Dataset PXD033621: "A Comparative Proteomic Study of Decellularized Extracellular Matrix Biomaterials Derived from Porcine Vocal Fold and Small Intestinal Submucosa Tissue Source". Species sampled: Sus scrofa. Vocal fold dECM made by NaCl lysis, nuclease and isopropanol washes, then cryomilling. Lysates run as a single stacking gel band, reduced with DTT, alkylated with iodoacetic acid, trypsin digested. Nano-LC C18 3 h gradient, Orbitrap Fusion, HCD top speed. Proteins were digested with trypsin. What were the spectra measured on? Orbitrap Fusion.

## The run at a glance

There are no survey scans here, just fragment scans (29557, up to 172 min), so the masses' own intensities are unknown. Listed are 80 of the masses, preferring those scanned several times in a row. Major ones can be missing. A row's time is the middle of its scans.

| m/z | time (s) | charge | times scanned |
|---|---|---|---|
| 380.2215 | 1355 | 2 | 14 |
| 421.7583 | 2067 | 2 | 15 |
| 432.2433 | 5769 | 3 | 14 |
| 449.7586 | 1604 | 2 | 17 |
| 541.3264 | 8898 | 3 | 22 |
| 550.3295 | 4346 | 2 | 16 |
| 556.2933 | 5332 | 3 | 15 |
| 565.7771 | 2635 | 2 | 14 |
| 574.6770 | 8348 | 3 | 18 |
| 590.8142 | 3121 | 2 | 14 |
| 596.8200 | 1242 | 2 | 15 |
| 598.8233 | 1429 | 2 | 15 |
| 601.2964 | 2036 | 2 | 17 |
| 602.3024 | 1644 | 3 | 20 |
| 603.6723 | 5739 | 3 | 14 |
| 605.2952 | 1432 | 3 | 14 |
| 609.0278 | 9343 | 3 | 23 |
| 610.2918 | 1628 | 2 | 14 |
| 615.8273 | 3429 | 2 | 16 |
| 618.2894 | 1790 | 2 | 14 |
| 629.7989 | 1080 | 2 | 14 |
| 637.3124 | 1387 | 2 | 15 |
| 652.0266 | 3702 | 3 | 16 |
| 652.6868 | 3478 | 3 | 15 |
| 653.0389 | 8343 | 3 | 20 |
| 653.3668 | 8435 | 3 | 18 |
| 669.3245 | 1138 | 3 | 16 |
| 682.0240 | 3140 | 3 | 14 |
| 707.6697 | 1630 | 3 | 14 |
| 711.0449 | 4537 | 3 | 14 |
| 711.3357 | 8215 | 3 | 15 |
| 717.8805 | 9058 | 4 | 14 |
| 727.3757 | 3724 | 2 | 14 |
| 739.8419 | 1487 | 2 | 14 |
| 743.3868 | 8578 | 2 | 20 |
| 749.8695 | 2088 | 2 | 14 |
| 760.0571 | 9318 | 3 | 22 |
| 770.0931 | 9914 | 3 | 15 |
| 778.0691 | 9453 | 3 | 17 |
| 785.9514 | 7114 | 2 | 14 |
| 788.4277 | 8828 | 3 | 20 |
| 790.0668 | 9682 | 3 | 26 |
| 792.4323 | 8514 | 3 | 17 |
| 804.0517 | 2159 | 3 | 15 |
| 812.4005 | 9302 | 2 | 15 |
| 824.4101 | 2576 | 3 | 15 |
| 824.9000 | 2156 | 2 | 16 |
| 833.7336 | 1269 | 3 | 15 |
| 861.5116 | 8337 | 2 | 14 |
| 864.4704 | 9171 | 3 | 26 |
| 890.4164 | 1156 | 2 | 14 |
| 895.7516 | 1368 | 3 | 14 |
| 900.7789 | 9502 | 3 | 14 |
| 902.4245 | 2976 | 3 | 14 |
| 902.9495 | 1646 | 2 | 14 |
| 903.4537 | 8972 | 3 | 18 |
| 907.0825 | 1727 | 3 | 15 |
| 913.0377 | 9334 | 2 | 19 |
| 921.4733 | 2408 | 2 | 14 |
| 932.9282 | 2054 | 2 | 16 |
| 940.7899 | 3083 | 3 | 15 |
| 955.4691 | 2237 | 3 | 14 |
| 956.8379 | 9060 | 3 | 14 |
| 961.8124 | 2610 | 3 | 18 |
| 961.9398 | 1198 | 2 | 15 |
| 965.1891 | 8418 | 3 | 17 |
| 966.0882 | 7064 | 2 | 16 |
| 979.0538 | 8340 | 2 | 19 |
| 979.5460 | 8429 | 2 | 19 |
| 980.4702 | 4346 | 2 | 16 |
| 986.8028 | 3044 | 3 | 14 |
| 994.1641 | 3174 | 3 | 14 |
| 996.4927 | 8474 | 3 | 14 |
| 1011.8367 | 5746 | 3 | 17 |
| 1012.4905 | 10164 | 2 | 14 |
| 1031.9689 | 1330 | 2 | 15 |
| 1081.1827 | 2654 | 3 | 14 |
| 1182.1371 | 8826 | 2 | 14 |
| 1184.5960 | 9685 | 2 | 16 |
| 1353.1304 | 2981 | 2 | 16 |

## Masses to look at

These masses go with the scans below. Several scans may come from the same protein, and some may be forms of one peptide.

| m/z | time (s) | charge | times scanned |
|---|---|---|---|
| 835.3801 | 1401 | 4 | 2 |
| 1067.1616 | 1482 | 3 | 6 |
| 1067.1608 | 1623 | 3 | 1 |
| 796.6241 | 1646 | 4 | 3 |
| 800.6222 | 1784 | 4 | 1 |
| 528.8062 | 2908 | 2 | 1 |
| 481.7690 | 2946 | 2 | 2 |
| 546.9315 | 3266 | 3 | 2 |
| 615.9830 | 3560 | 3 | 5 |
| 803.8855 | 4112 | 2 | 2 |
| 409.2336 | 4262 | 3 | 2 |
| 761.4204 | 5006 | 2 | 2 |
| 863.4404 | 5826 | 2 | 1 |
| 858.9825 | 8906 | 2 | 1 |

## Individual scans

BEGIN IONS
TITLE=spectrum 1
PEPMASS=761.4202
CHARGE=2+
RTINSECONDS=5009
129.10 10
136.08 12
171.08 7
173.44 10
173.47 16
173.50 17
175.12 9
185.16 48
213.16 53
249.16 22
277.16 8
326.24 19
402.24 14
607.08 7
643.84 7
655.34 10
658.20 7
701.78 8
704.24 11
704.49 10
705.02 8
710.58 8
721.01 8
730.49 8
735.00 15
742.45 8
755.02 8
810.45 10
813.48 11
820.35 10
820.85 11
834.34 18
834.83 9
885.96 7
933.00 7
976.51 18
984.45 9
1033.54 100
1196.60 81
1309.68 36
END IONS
Ion assignments: y_4 (402.24); y_7 +NLL (742.45); y_8 +A (813.48); y_9 +M[Dioxidation] (976.51); y_10 +G (1033.54); y_11 +Y (1196.60); y_12 +I (1309.68); y_12^2+ (655.34); b_2 +VI (213.16); b_3 +I (326.24); y_1-H2O (129.10); a_2 (185.16); int(IY-CO) (249.16); int(IY) (277.16); immonium Y (136.08)
Candidate peptides: {"VIIYGM[Dioxidation]ANLLTGPK": 0.90}

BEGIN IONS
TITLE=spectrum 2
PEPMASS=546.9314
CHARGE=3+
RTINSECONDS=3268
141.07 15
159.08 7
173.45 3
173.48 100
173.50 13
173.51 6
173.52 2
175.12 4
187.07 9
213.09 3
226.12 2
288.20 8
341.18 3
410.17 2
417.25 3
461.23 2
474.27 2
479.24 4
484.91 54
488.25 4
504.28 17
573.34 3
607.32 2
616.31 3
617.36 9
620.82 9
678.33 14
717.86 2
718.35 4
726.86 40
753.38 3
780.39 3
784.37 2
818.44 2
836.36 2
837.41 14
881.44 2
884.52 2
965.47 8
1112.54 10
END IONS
Ion assignments: y_1 +R (175.12); y_2 +L (288.20); y_3 +E (417.25); y_4 +S (504.28); y_5 +I (617.36); y_6 +M[Dioxidation] (780.39); y_7 +G (837.41); y_8 +Q (965.47); y_9 +F (1112.54); y_10^2+ +K (620.82); y_11^2+ +D (678.33); y_12^2+ +P (726.86); y_12^3+ (484.91); y_13^2+ +D (784.37); b_2 +AD (187.07); y_12-H2O^2+ (717.86); y_12-NH3^2+ (718.35); a_2 (159.08); int(DP) (213.09); int(PDK) (341.18); int(PDKF) (488.25); int(PDKFQ) (616.31)
Candidate peptides: {"ADPDKFQGM[Dioxidation]ISELR": 0.90}

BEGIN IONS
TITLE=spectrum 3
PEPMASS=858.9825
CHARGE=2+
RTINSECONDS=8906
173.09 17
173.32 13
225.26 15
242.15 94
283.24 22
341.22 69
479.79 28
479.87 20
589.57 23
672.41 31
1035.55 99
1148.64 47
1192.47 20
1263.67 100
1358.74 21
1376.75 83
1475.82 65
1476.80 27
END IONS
Ion assignments: y_6 (672.41); y_9 +SM[Dioxidation]I (1035.55); y_10 +I (1148.64); y_11 +D (1263.67); y_12 +I (1376.75); y_13 +V (1475.82); b_2 +IQ (242.15); b_3 +V (341.22); b_12 (1358.74)
Candidate peptides: {"IQVIDISM[Dioxidation]ILAEAIR": 0.85}

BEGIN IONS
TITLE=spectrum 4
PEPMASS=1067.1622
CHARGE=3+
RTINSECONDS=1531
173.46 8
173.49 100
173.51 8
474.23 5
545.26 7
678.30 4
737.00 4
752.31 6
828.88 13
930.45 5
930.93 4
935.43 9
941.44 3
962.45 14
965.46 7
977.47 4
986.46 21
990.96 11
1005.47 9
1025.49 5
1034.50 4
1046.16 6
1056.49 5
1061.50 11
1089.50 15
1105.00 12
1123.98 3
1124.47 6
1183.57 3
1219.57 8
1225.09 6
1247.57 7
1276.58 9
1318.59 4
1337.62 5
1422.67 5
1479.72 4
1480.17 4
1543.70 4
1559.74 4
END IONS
Ion assignments: y_4 (474.23); y_10 (1089.50); y_10^2+ (545.26); y_12 +GT (1247.57); y_13 +A (1318.59); y_20^2+ (962.45); y_21^2+ +G (990.96); y_29^2+ (1337.62); y_31^2+ +P[Oxidation]G (1422.67); b_9 (752.31); b_15 (1219.57); b_16 +G (1276.58); b_19 +PP[Oxidation]G (1543.70); b_20^2+ +P[Oxidation] (828.88); b_23^2+ +PGA (941.44); b_25^2+ +AG (1005.47); y_10-CH4SO (1025.49); y_12-CH4SO (1183.57); y_16-CH4SO (1479.72); y_20-CH4SO^2+ (930.45); p-NH3^3+ (1061.50)
Candidate peptides: {"GGAGP[Oxidation]P[Oxidation]GPEGGKGPAGPP[Oxidation]GP[Oxidation]PGAAGTP[Oxidation]GLQGM[Oxidation]P[Oxidation]GER": 0.15, "GGAGP[Oxidation]P[Oxidation]GPEGGKGPAGP[Oxidation]PGPP[Oxidation]GAAGTP[Oxidation]GLQGM[Oxidation]P[Oxidation]GER": 0.15, "GGAGP[Oxidation]P[Oxidation]GPEGGKGPAGP[Oxidation]P[Oxidation]GPPGAAGTP[Oxidation]GLQGM[Oxidation]P[Oxidation]GER": 0.10}
The peaks do not settle the modification site.

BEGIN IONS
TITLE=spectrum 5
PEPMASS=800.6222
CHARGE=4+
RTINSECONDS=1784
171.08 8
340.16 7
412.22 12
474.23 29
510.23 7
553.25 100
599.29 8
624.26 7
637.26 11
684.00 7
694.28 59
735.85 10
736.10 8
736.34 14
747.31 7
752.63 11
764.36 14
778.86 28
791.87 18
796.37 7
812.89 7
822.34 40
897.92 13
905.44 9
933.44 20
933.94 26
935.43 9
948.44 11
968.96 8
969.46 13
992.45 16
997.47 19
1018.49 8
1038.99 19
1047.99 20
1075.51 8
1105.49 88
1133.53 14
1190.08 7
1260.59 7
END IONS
Ion assignments: none
Candidate peptides: not identified

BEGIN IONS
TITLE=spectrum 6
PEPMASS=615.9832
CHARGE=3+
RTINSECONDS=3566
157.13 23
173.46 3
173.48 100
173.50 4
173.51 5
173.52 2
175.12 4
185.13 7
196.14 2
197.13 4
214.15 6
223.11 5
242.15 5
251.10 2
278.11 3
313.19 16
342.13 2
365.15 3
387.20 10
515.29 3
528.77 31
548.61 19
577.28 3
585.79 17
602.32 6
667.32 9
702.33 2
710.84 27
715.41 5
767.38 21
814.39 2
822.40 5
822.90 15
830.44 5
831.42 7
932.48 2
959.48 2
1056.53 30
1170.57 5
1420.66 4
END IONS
Ion assignments: y_1 +R (175.12); y_3 +PD (387.20); y_4 +K (515.29); y_5 +S (602.32); y_6 +L (715.41); y_7 +D (830.44); y_8 +E (959.48); y_9 +P (1056.53); y_9^2+ (528.77); y_10 +N (1170.57); y_10^2+ (585.79); y_11^2+ +Y (667.32); y_12 +S (1420.66); y_12^2+ (710.84); y_13^2+ +I (767.38); y_14^2+ +Q (831.42); b_2 +AI (185.13); b_3 +Q (313.19); y_10-NH3^2+ (577.28); y_14-H2O^2+ (822.40); y_14-NH3^2+ (822.90); a_2 (157.13); int(IQ-CO) (214.15); int(SY-CO) (223.11); int(IQ) (242.15); int(SY) (251.10); int(YN) (278.11); int(PED) (342.13); int(SYN) (365.15)
Candidate peptides: {"AIQISYNPEDLSKPDR": 0.99}

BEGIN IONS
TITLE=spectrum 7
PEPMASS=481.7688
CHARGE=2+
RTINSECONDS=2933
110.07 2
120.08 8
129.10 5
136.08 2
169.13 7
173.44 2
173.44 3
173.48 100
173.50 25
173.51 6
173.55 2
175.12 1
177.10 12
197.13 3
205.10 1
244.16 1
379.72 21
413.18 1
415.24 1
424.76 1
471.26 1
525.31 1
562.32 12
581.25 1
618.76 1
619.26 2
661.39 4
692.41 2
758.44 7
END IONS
Ion assignments: y_5 (562.32); y_6 +V (661.39); y_7 +P (758.44); y_7^2+ (379.72); b_2 +GF (205.10); y_1-H2O (129.10); a_2 (177.10); immonium F (120.08)
Candidate peptides: {"GFPVSLQSK": 0.90}

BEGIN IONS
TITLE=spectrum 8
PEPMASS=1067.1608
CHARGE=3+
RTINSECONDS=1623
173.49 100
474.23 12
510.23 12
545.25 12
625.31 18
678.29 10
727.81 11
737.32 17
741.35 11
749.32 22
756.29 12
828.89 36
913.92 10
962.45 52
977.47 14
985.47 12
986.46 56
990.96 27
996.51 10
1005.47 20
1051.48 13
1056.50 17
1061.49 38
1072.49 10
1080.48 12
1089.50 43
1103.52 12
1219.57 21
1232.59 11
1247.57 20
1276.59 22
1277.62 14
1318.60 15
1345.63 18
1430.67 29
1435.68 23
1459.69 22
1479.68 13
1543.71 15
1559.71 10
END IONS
Ion assignments: y_4 (474.23); y_6 +GM[Oxidation] (678.29); y_10 (1089.50); y_10^2+ (545.25); y_12 +GT (1247.57); y_13 +A (1318.60); y_16 +P[Oxidation]GA (1559.71); y_17^2+ +P (828.89); y_19^2+ +P[Oxidation]G (913.92); y_20^2+ +P (962.45); y_21^2+ +G (990.96); y_24^2+ +GPA (1103.52); y_29^2+ (1345.63); y_31^2+ +P[Oxidation]G (1430.67); b_7 (510.23); b_13 (1051.48); b_15 +PA (1219.57); b_16 +G (1276.59); b_19 +PP[Oxidation]G (1543.71); b_25^2+ (1005.47); y_10-NH3 (1072.49); p-NH3^3+ (1061.49)
Candidate peptides: {"GGAGPP[Oxidation]GP[Oxidation]EGGKGPAGPP[Oxidation]GPP[Oxidation]GAAGTP[Oxidation]GLQGM[Oxidation]P[Oxidation]GER": 0.40}

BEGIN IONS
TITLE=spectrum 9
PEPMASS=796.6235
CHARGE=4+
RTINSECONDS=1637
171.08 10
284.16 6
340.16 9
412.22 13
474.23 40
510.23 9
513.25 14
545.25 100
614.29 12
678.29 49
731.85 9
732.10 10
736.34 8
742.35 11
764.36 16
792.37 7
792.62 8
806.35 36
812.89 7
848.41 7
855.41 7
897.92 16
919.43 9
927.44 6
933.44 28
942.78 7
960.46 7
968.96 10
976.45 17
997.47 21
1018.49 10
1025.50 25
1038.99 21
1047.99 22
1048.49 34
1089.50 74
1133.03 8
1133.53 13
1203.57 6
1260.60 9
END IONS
Ion assignments: y_4 (474.23); y_6 +GM[Oxidation] (678.29); y_7 +Q (806.35); y_8 +L (919.43); y_9 +G (976.45); y_10 +P[Oxidation] (1089.50); y_10^2+ (545.25); b_5 (340.16); b_7 +P[Oxidation]G (510.23); b_15 (1203.57); b_16 +G (1260.60); b_19^2+ +PP[Oxidation]G (764.36); b_20^2+ +P (812.89); b_22^2+ +P[Oxidation]G (897.92); b_23^2+ +A (933.44); b_24^2+ +A (968.96); b_25^2+ +G (997.47); b_26^2+ +T (1047.99); b_28^2+ +P[Oxidation]G (1133.03); y_6-CH4SO (614.29); y_7-CH4SO (742.35); y_10-CH4SO (1025.50); y_10-CH4SO^2+ (513.25); b_26-H2O^2+ (1038.99); p-NH3^4+ (792.37); int(P[Oxidation]G) (171.08); int(P[Oxidation]GL) (284.16); int(P[Oxidation]GLQ) (412.22); p-NH3^4+ isotope (792.62); b_26^2+ isotope (1048.49); b_28^2+ isotope (1133.53)
Candidate peptides: {"GGAGPP[Oxidation]GPEGGKGPAGPP[Oxidation]GPP[Oxidation]GAAGTP[Oxidation]GLQGM[Oxidation]P[Oxidation]GER": 0.30}

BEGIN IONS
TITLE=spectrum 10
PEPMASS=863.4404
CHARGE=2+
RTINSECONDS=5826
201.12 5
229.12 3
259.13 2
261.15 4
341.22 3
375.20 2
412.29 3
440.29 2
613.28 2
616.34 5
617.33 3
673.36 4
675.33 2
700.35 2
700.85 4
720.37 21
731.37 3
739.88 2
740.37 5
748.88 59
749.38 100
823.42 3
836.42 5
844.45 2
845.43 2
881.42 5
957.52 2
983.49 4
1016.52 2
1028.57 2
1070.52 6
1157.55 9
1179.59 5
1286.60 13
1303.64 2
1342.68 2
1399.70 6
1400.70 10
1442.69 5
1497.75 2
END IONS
Ion assignments: y_6 (673.36); y_7 +Y (836.42); y_8 +F (983.49); y_9 +S (1070.52); y_10 +S (1157.55); y_11 +E (1286.60); y_13 +GV (1442.69); b_4 (341.22); b_5 +V (440.29); a_5 (412.29)
Candidate peptides: {"GLLGVESSFYAQDALR": 0.99}

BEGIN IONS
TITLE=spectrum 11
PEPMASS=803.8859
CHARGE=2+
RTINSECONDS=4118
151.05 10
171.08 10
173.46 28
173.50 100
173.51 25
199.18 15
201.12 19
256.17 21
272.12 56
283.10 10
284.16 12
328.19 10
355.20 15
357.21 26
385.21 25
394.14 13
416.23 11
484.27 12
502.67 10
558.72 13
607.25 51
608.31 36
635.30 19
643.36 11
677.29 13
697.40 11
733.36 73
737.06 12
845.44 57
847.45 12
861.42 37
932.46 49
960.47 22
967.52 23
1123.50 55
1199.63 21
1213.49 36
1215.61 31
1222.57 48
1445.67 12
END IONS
Ion assignments: y_7 (635.30); y_9 +P[Oxidation]L (861.42); y_11 +M[Oxidation]D (1123.50); y_12 +V (1222.57); b_3 +GVD (272.12); b_4 +I (385.21); b_5 +V (484.27); y_2-NH3 (201.12); a_4 (357.21); int(P[Oxidation]LG) (284.16); int(VDI) (328.19)
Candidate peptides: {"GVDIVM[Oxidation]DP[Oxidation]LGGSDTAK": 0.35}

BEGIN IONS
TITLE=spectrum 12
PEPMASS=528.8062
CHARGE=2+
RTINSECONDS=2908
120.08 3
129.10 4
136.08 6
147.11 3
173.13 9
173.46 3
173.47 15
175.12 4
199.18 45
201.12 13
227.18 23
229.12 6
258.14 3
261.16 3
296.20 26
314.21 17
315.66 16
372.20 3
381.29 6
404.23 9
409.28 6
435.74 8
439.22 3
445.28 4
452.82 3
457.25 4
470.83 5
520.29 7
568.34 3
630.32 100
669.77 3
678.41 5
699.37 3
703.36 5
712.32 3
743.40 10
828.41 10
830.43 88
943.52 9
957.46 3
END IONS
Ion assignments: y_1 +R (175.12); y_4 +GTA (404.23); y_6 +PE (630.32); y_6^2+ (315.66); y_7 +L (743.40); y_7^2+ (372.20); y_8 +S (830.43); y_9 +L (943.52); b_2 +IL (227.18); b_3 +S (314.21); b_3-H2O (296.20); b_4-H2O (409.28); a_2 (199.18); p-NH3^2+ (520.29); int(LS-CO) (173.13); int(LS) (201.12)
Candidate peptides: {"ILSLPEGTAR": 0.99}

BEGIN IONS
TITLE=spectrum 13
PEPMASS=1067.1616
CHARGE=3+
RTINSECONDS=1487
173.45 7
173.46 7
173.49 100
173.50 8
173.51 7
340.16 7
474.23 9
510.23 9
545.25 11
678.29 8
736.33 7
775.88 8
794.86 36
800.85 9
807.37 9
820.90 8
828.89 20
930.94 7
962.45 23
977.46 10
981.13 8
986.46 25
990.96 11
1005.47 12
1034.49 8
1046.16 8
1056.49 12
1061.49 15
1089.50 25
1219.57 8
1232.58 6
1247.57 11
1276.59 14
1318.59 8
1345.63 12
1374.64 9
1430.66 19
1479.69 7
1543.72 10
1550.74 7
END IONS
Ion assignments: y_4 (474.23); y_6 +GM[Oxidation] (678.29); y_10 (1089.50); y_10^2+ (545.25); y_12 +GT (1247.57); y_13 +A (1318.59); y_17^2+ (828.89); y_20^2+ +PP[Oxidation]G (962.45); y_21^2+ +G (990.96); y_27^2+ (1232.58); y_29^2+ +PE (1345.63); y_31^2+ +P[Oxidation]G (1430.66); b_5 (340.16); b_7 +P[Oxidation]G (510.23); b_9 +PE (736.33); b_15 (1219.57); b_16 +G (1276.59); b_19 +PP[Oxidation]G (1543.72); b_20^2+ +P (820.90); b_25^2+ (1005.47); p-NH3^3+ (1061.49)
Candidate peptides: {"GGAGPP[Oxidation]GPEGGKGP[Oxidation]AGPP[Oxidation]GPP[Oxidation]GAAGTP[Oxidation]GLQGM[Oxidation]P[Oxidation]GER": 0.35}

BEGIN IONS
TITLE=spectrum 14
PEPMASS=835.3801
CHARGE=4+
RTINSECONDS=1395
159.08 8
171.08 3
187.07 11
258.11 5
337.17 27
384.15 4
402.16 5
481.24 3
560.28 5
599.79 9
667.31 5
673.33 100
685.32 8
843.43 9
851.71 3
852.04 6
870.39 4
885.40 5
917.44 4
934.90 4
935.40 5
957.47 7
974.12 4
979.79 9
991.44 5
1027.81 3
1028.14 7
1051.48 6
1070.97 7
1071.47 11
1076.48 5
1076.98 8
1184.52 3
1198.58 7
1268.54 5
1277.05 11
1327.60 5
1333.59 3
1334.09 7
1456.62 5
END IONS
Ion assignments: y_6 (560.28); y_7 +P[Oxidation] (673.33); y_7^2+ (337.17); y_9 +GL (843.43); y_10 +N (957.47); y_13 +P[Oxidation]GA (1198.58); y_13^2+ (599.79); y_28^3+ (885.40); y_31^3+ +P[Oxidation]GI (979.79); y_33^3+ +GS (1027.81); y_34^3+ +A (1051.48); b_2 +GE (187.07); b_3 +A (258.11); b_5 +GS (402.16); b_8 +P[Oxidation]GI (685.32); b_23^2+ (1070.97); b_28^2+ (1277.05); b_28^3+ (851.71); b_29^2+ +L (1333.59); b_5-H2O (384.15); b_8-H2O (667.31); b_28-NH3^2+ (1268.54); a_2 (159.08); int(P[Oxidation]G) (171.08); b_28^3+ isotope (852.04); y_33^3+ isotope (1028.14); b_23^2+ isotope (1071.47); b_29^2+ isotope (1334.09)
Candidate peptides: {"GEAGSP[Oxidation]GIP[Oxidation]GP[Oxidation]KGEDGKDGSP[Oxidation]GEP[Oxidation]GANGLP[Oxidation]GAAGER": 0.40}

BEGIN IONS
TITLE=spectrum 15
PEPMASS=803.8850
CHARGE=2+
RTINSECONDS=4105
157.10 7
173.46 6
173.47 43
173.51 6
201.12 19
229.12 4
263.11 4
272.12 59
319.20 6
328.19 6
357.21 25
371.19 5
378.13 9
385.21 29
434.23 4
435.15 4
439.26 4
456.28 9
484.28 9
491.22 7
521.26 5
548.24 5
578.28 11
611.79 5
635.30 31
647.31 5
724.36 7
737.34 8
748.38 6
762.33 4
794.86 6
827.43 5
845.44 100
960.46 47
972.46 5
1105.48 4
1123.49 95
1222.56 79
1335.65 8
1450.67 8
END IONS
Ion assignments: y_3 +TAK (319.20); y_4 +D (434.23); y_5 +S (521.26); y_6 +G (578.28); y_7 +G (635.30); y_8 +L (748.38); y_9 +P (845.44); y_10 +D (960.46); y_11 +M[Dioxidation] (1123.49); y_12 +V (1222.56); y_12^2+ (611.79); y_13 +I (1335.65); y_14 +D (1450.67); b_2 +GV (157.10); b_3 +D (272.12); b_4 +I (385.21); b_5 +V (484.28); b_6 +M[Dioxidation] (647.31); b_7 +D (762.33); y_2-NH3 (201.12); y_9-H2O (827.43); y_11-H2O (1105.48); a_4 (357.21); a_5 (456.28); int(DI) (229.12); int(VM[Dioxidation]) (263.11); int(VDI) (328.19); int(VM[Dioxidation]D) (378.13); int(DIVM[Dioxidation]) (491.22)
Candidate peptides: {"GVDIVM[Dioxidation]DPLGGSDTAK": 0.90}

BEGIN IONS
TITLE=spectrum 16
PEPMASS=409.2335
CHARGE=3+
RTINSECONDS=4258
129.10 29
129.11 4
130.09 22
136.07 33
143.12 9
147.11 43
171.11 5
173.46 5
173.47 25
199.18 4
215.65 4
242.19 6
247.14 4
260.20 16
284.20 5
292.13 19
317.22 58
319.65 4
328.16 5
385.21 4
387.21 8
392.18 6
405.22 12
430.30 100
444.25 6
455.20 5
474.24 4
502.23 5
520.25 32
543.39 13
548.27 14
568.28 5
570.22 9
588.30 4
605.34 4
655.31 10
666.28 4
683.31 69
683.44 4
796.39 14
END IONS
Ion assignments: y_1 +K (147.11); y_2 +L (260.20); y_3 +G (317.22); y_4 +L (430.30); y_4^2+ (215.65); y_5 +I (543.39); b_2 +M[Dioxidation]K (292.13); b_3 +L (405.22); b_4 +D (520.25); b_5 +Y (683.31); b_6 +I (796.39); y_1-H2O (129.10); y_1-NH3 (130.09); y_2-H2O (242.19); b_3-H2O (387.21); b_4-H2O (502.23); b_5-NH3 (666.28); a_5 (655.31); int(LG-CO) (143.12); int(LG) (171.11); int(ILG) (284.20); int(LDY) (392.18); immonium Y (136.07)
Candidate peptides: {"M[Dioxidation]KLDYILGLK": 0.90}

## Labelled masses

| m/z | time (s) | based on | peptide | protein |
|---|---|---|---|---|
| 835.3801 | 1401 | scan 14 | GEAGSP[Oxidation]GIP[Oxidation]GP[Oxidation]KGEDGKDGSP[Oxidation]GEP[Oxidation]GANGLP[Oxidation]GAAGER (only a guess) | COL3A1, if the peptide is right |
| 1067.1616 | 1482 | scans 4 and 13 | GGAGPP[Oxidation]GPEGGKGP[Oxidation]AGPP[Oxidation]GPP[Oxidation]GAAGTP[Oxidation]GLQGM[Oxidation]P[Oxidation]GER (only a guess) | COL3A1, if the peptide is right |
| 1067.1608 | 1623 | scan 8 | GGAGPP[Oxidation]GP[Oxidation]EGGKGPAGPP[Oxidation]GPP[Oxidation]GAAGTP[Oxidation]GLQGM[Oxidation]P[Oxidation]GER (only a guess) | COL3A1, if the peptide is right |
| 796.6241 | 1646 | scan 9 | GGAGPP[Oxidation]GPEGGKGPAGPP[Oxidation]GPP[Oxidation]GAAGTP[Oxidation]GLQGM[Oxidation]P[Oxidation]GER (only a guess) | COL3A1, if the peptide is right |
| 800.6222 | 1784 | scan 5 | unknown | - |
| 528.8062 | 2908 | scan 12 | ILSLPEGTAR | ALOX15 |
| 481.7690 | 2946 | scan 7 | GFPVSLQSK | ALOX15 |
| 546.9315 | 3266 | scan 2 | ADPDKFQGM[Dioxidation]ISELR | COL18A1 |
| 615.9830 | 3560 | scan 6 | AIQISYNPEDLSKPDR | FGG |
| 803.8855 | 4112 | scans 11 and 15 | GVDIVM[Dioxidation]DPLGGSDTAK | VAT1 |
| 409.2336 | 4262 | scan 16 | M[Dioxidation]KLDYILGLK | RPS9 |
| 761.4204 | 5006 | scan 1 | VIIYGM[Dioxidation]ANLLTGPK | VAT1 |
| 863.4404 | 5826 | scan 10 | GLLGVESSFYAQDALR | ALOX15 |
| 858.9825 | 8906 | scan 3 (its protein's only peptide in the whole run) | IQVIDISM[Dioxidation]ILAEAIR | Ribose-phosphate pyrophosphokinase 1 (A0A4X1W5D4) (rests on one peptide) |

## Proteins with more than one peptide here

- Scans 1 and 15: 2 peptides of Synaptic vesicle membrane protein VAT-1 homolog (VAT1, A0A8D0YLH0). These scans cover residues 263-278 and 289-302 of its 400 residues. Scan 11 may belong here too.
- Scans 7, 10 and 12: 3 peptides of Polyunsaturated fatty acid lipoxygenase ALOX15 (ALOX15, P16469). These scans cover residues 106-115, 452-467 and 515-523 of its 663 residues.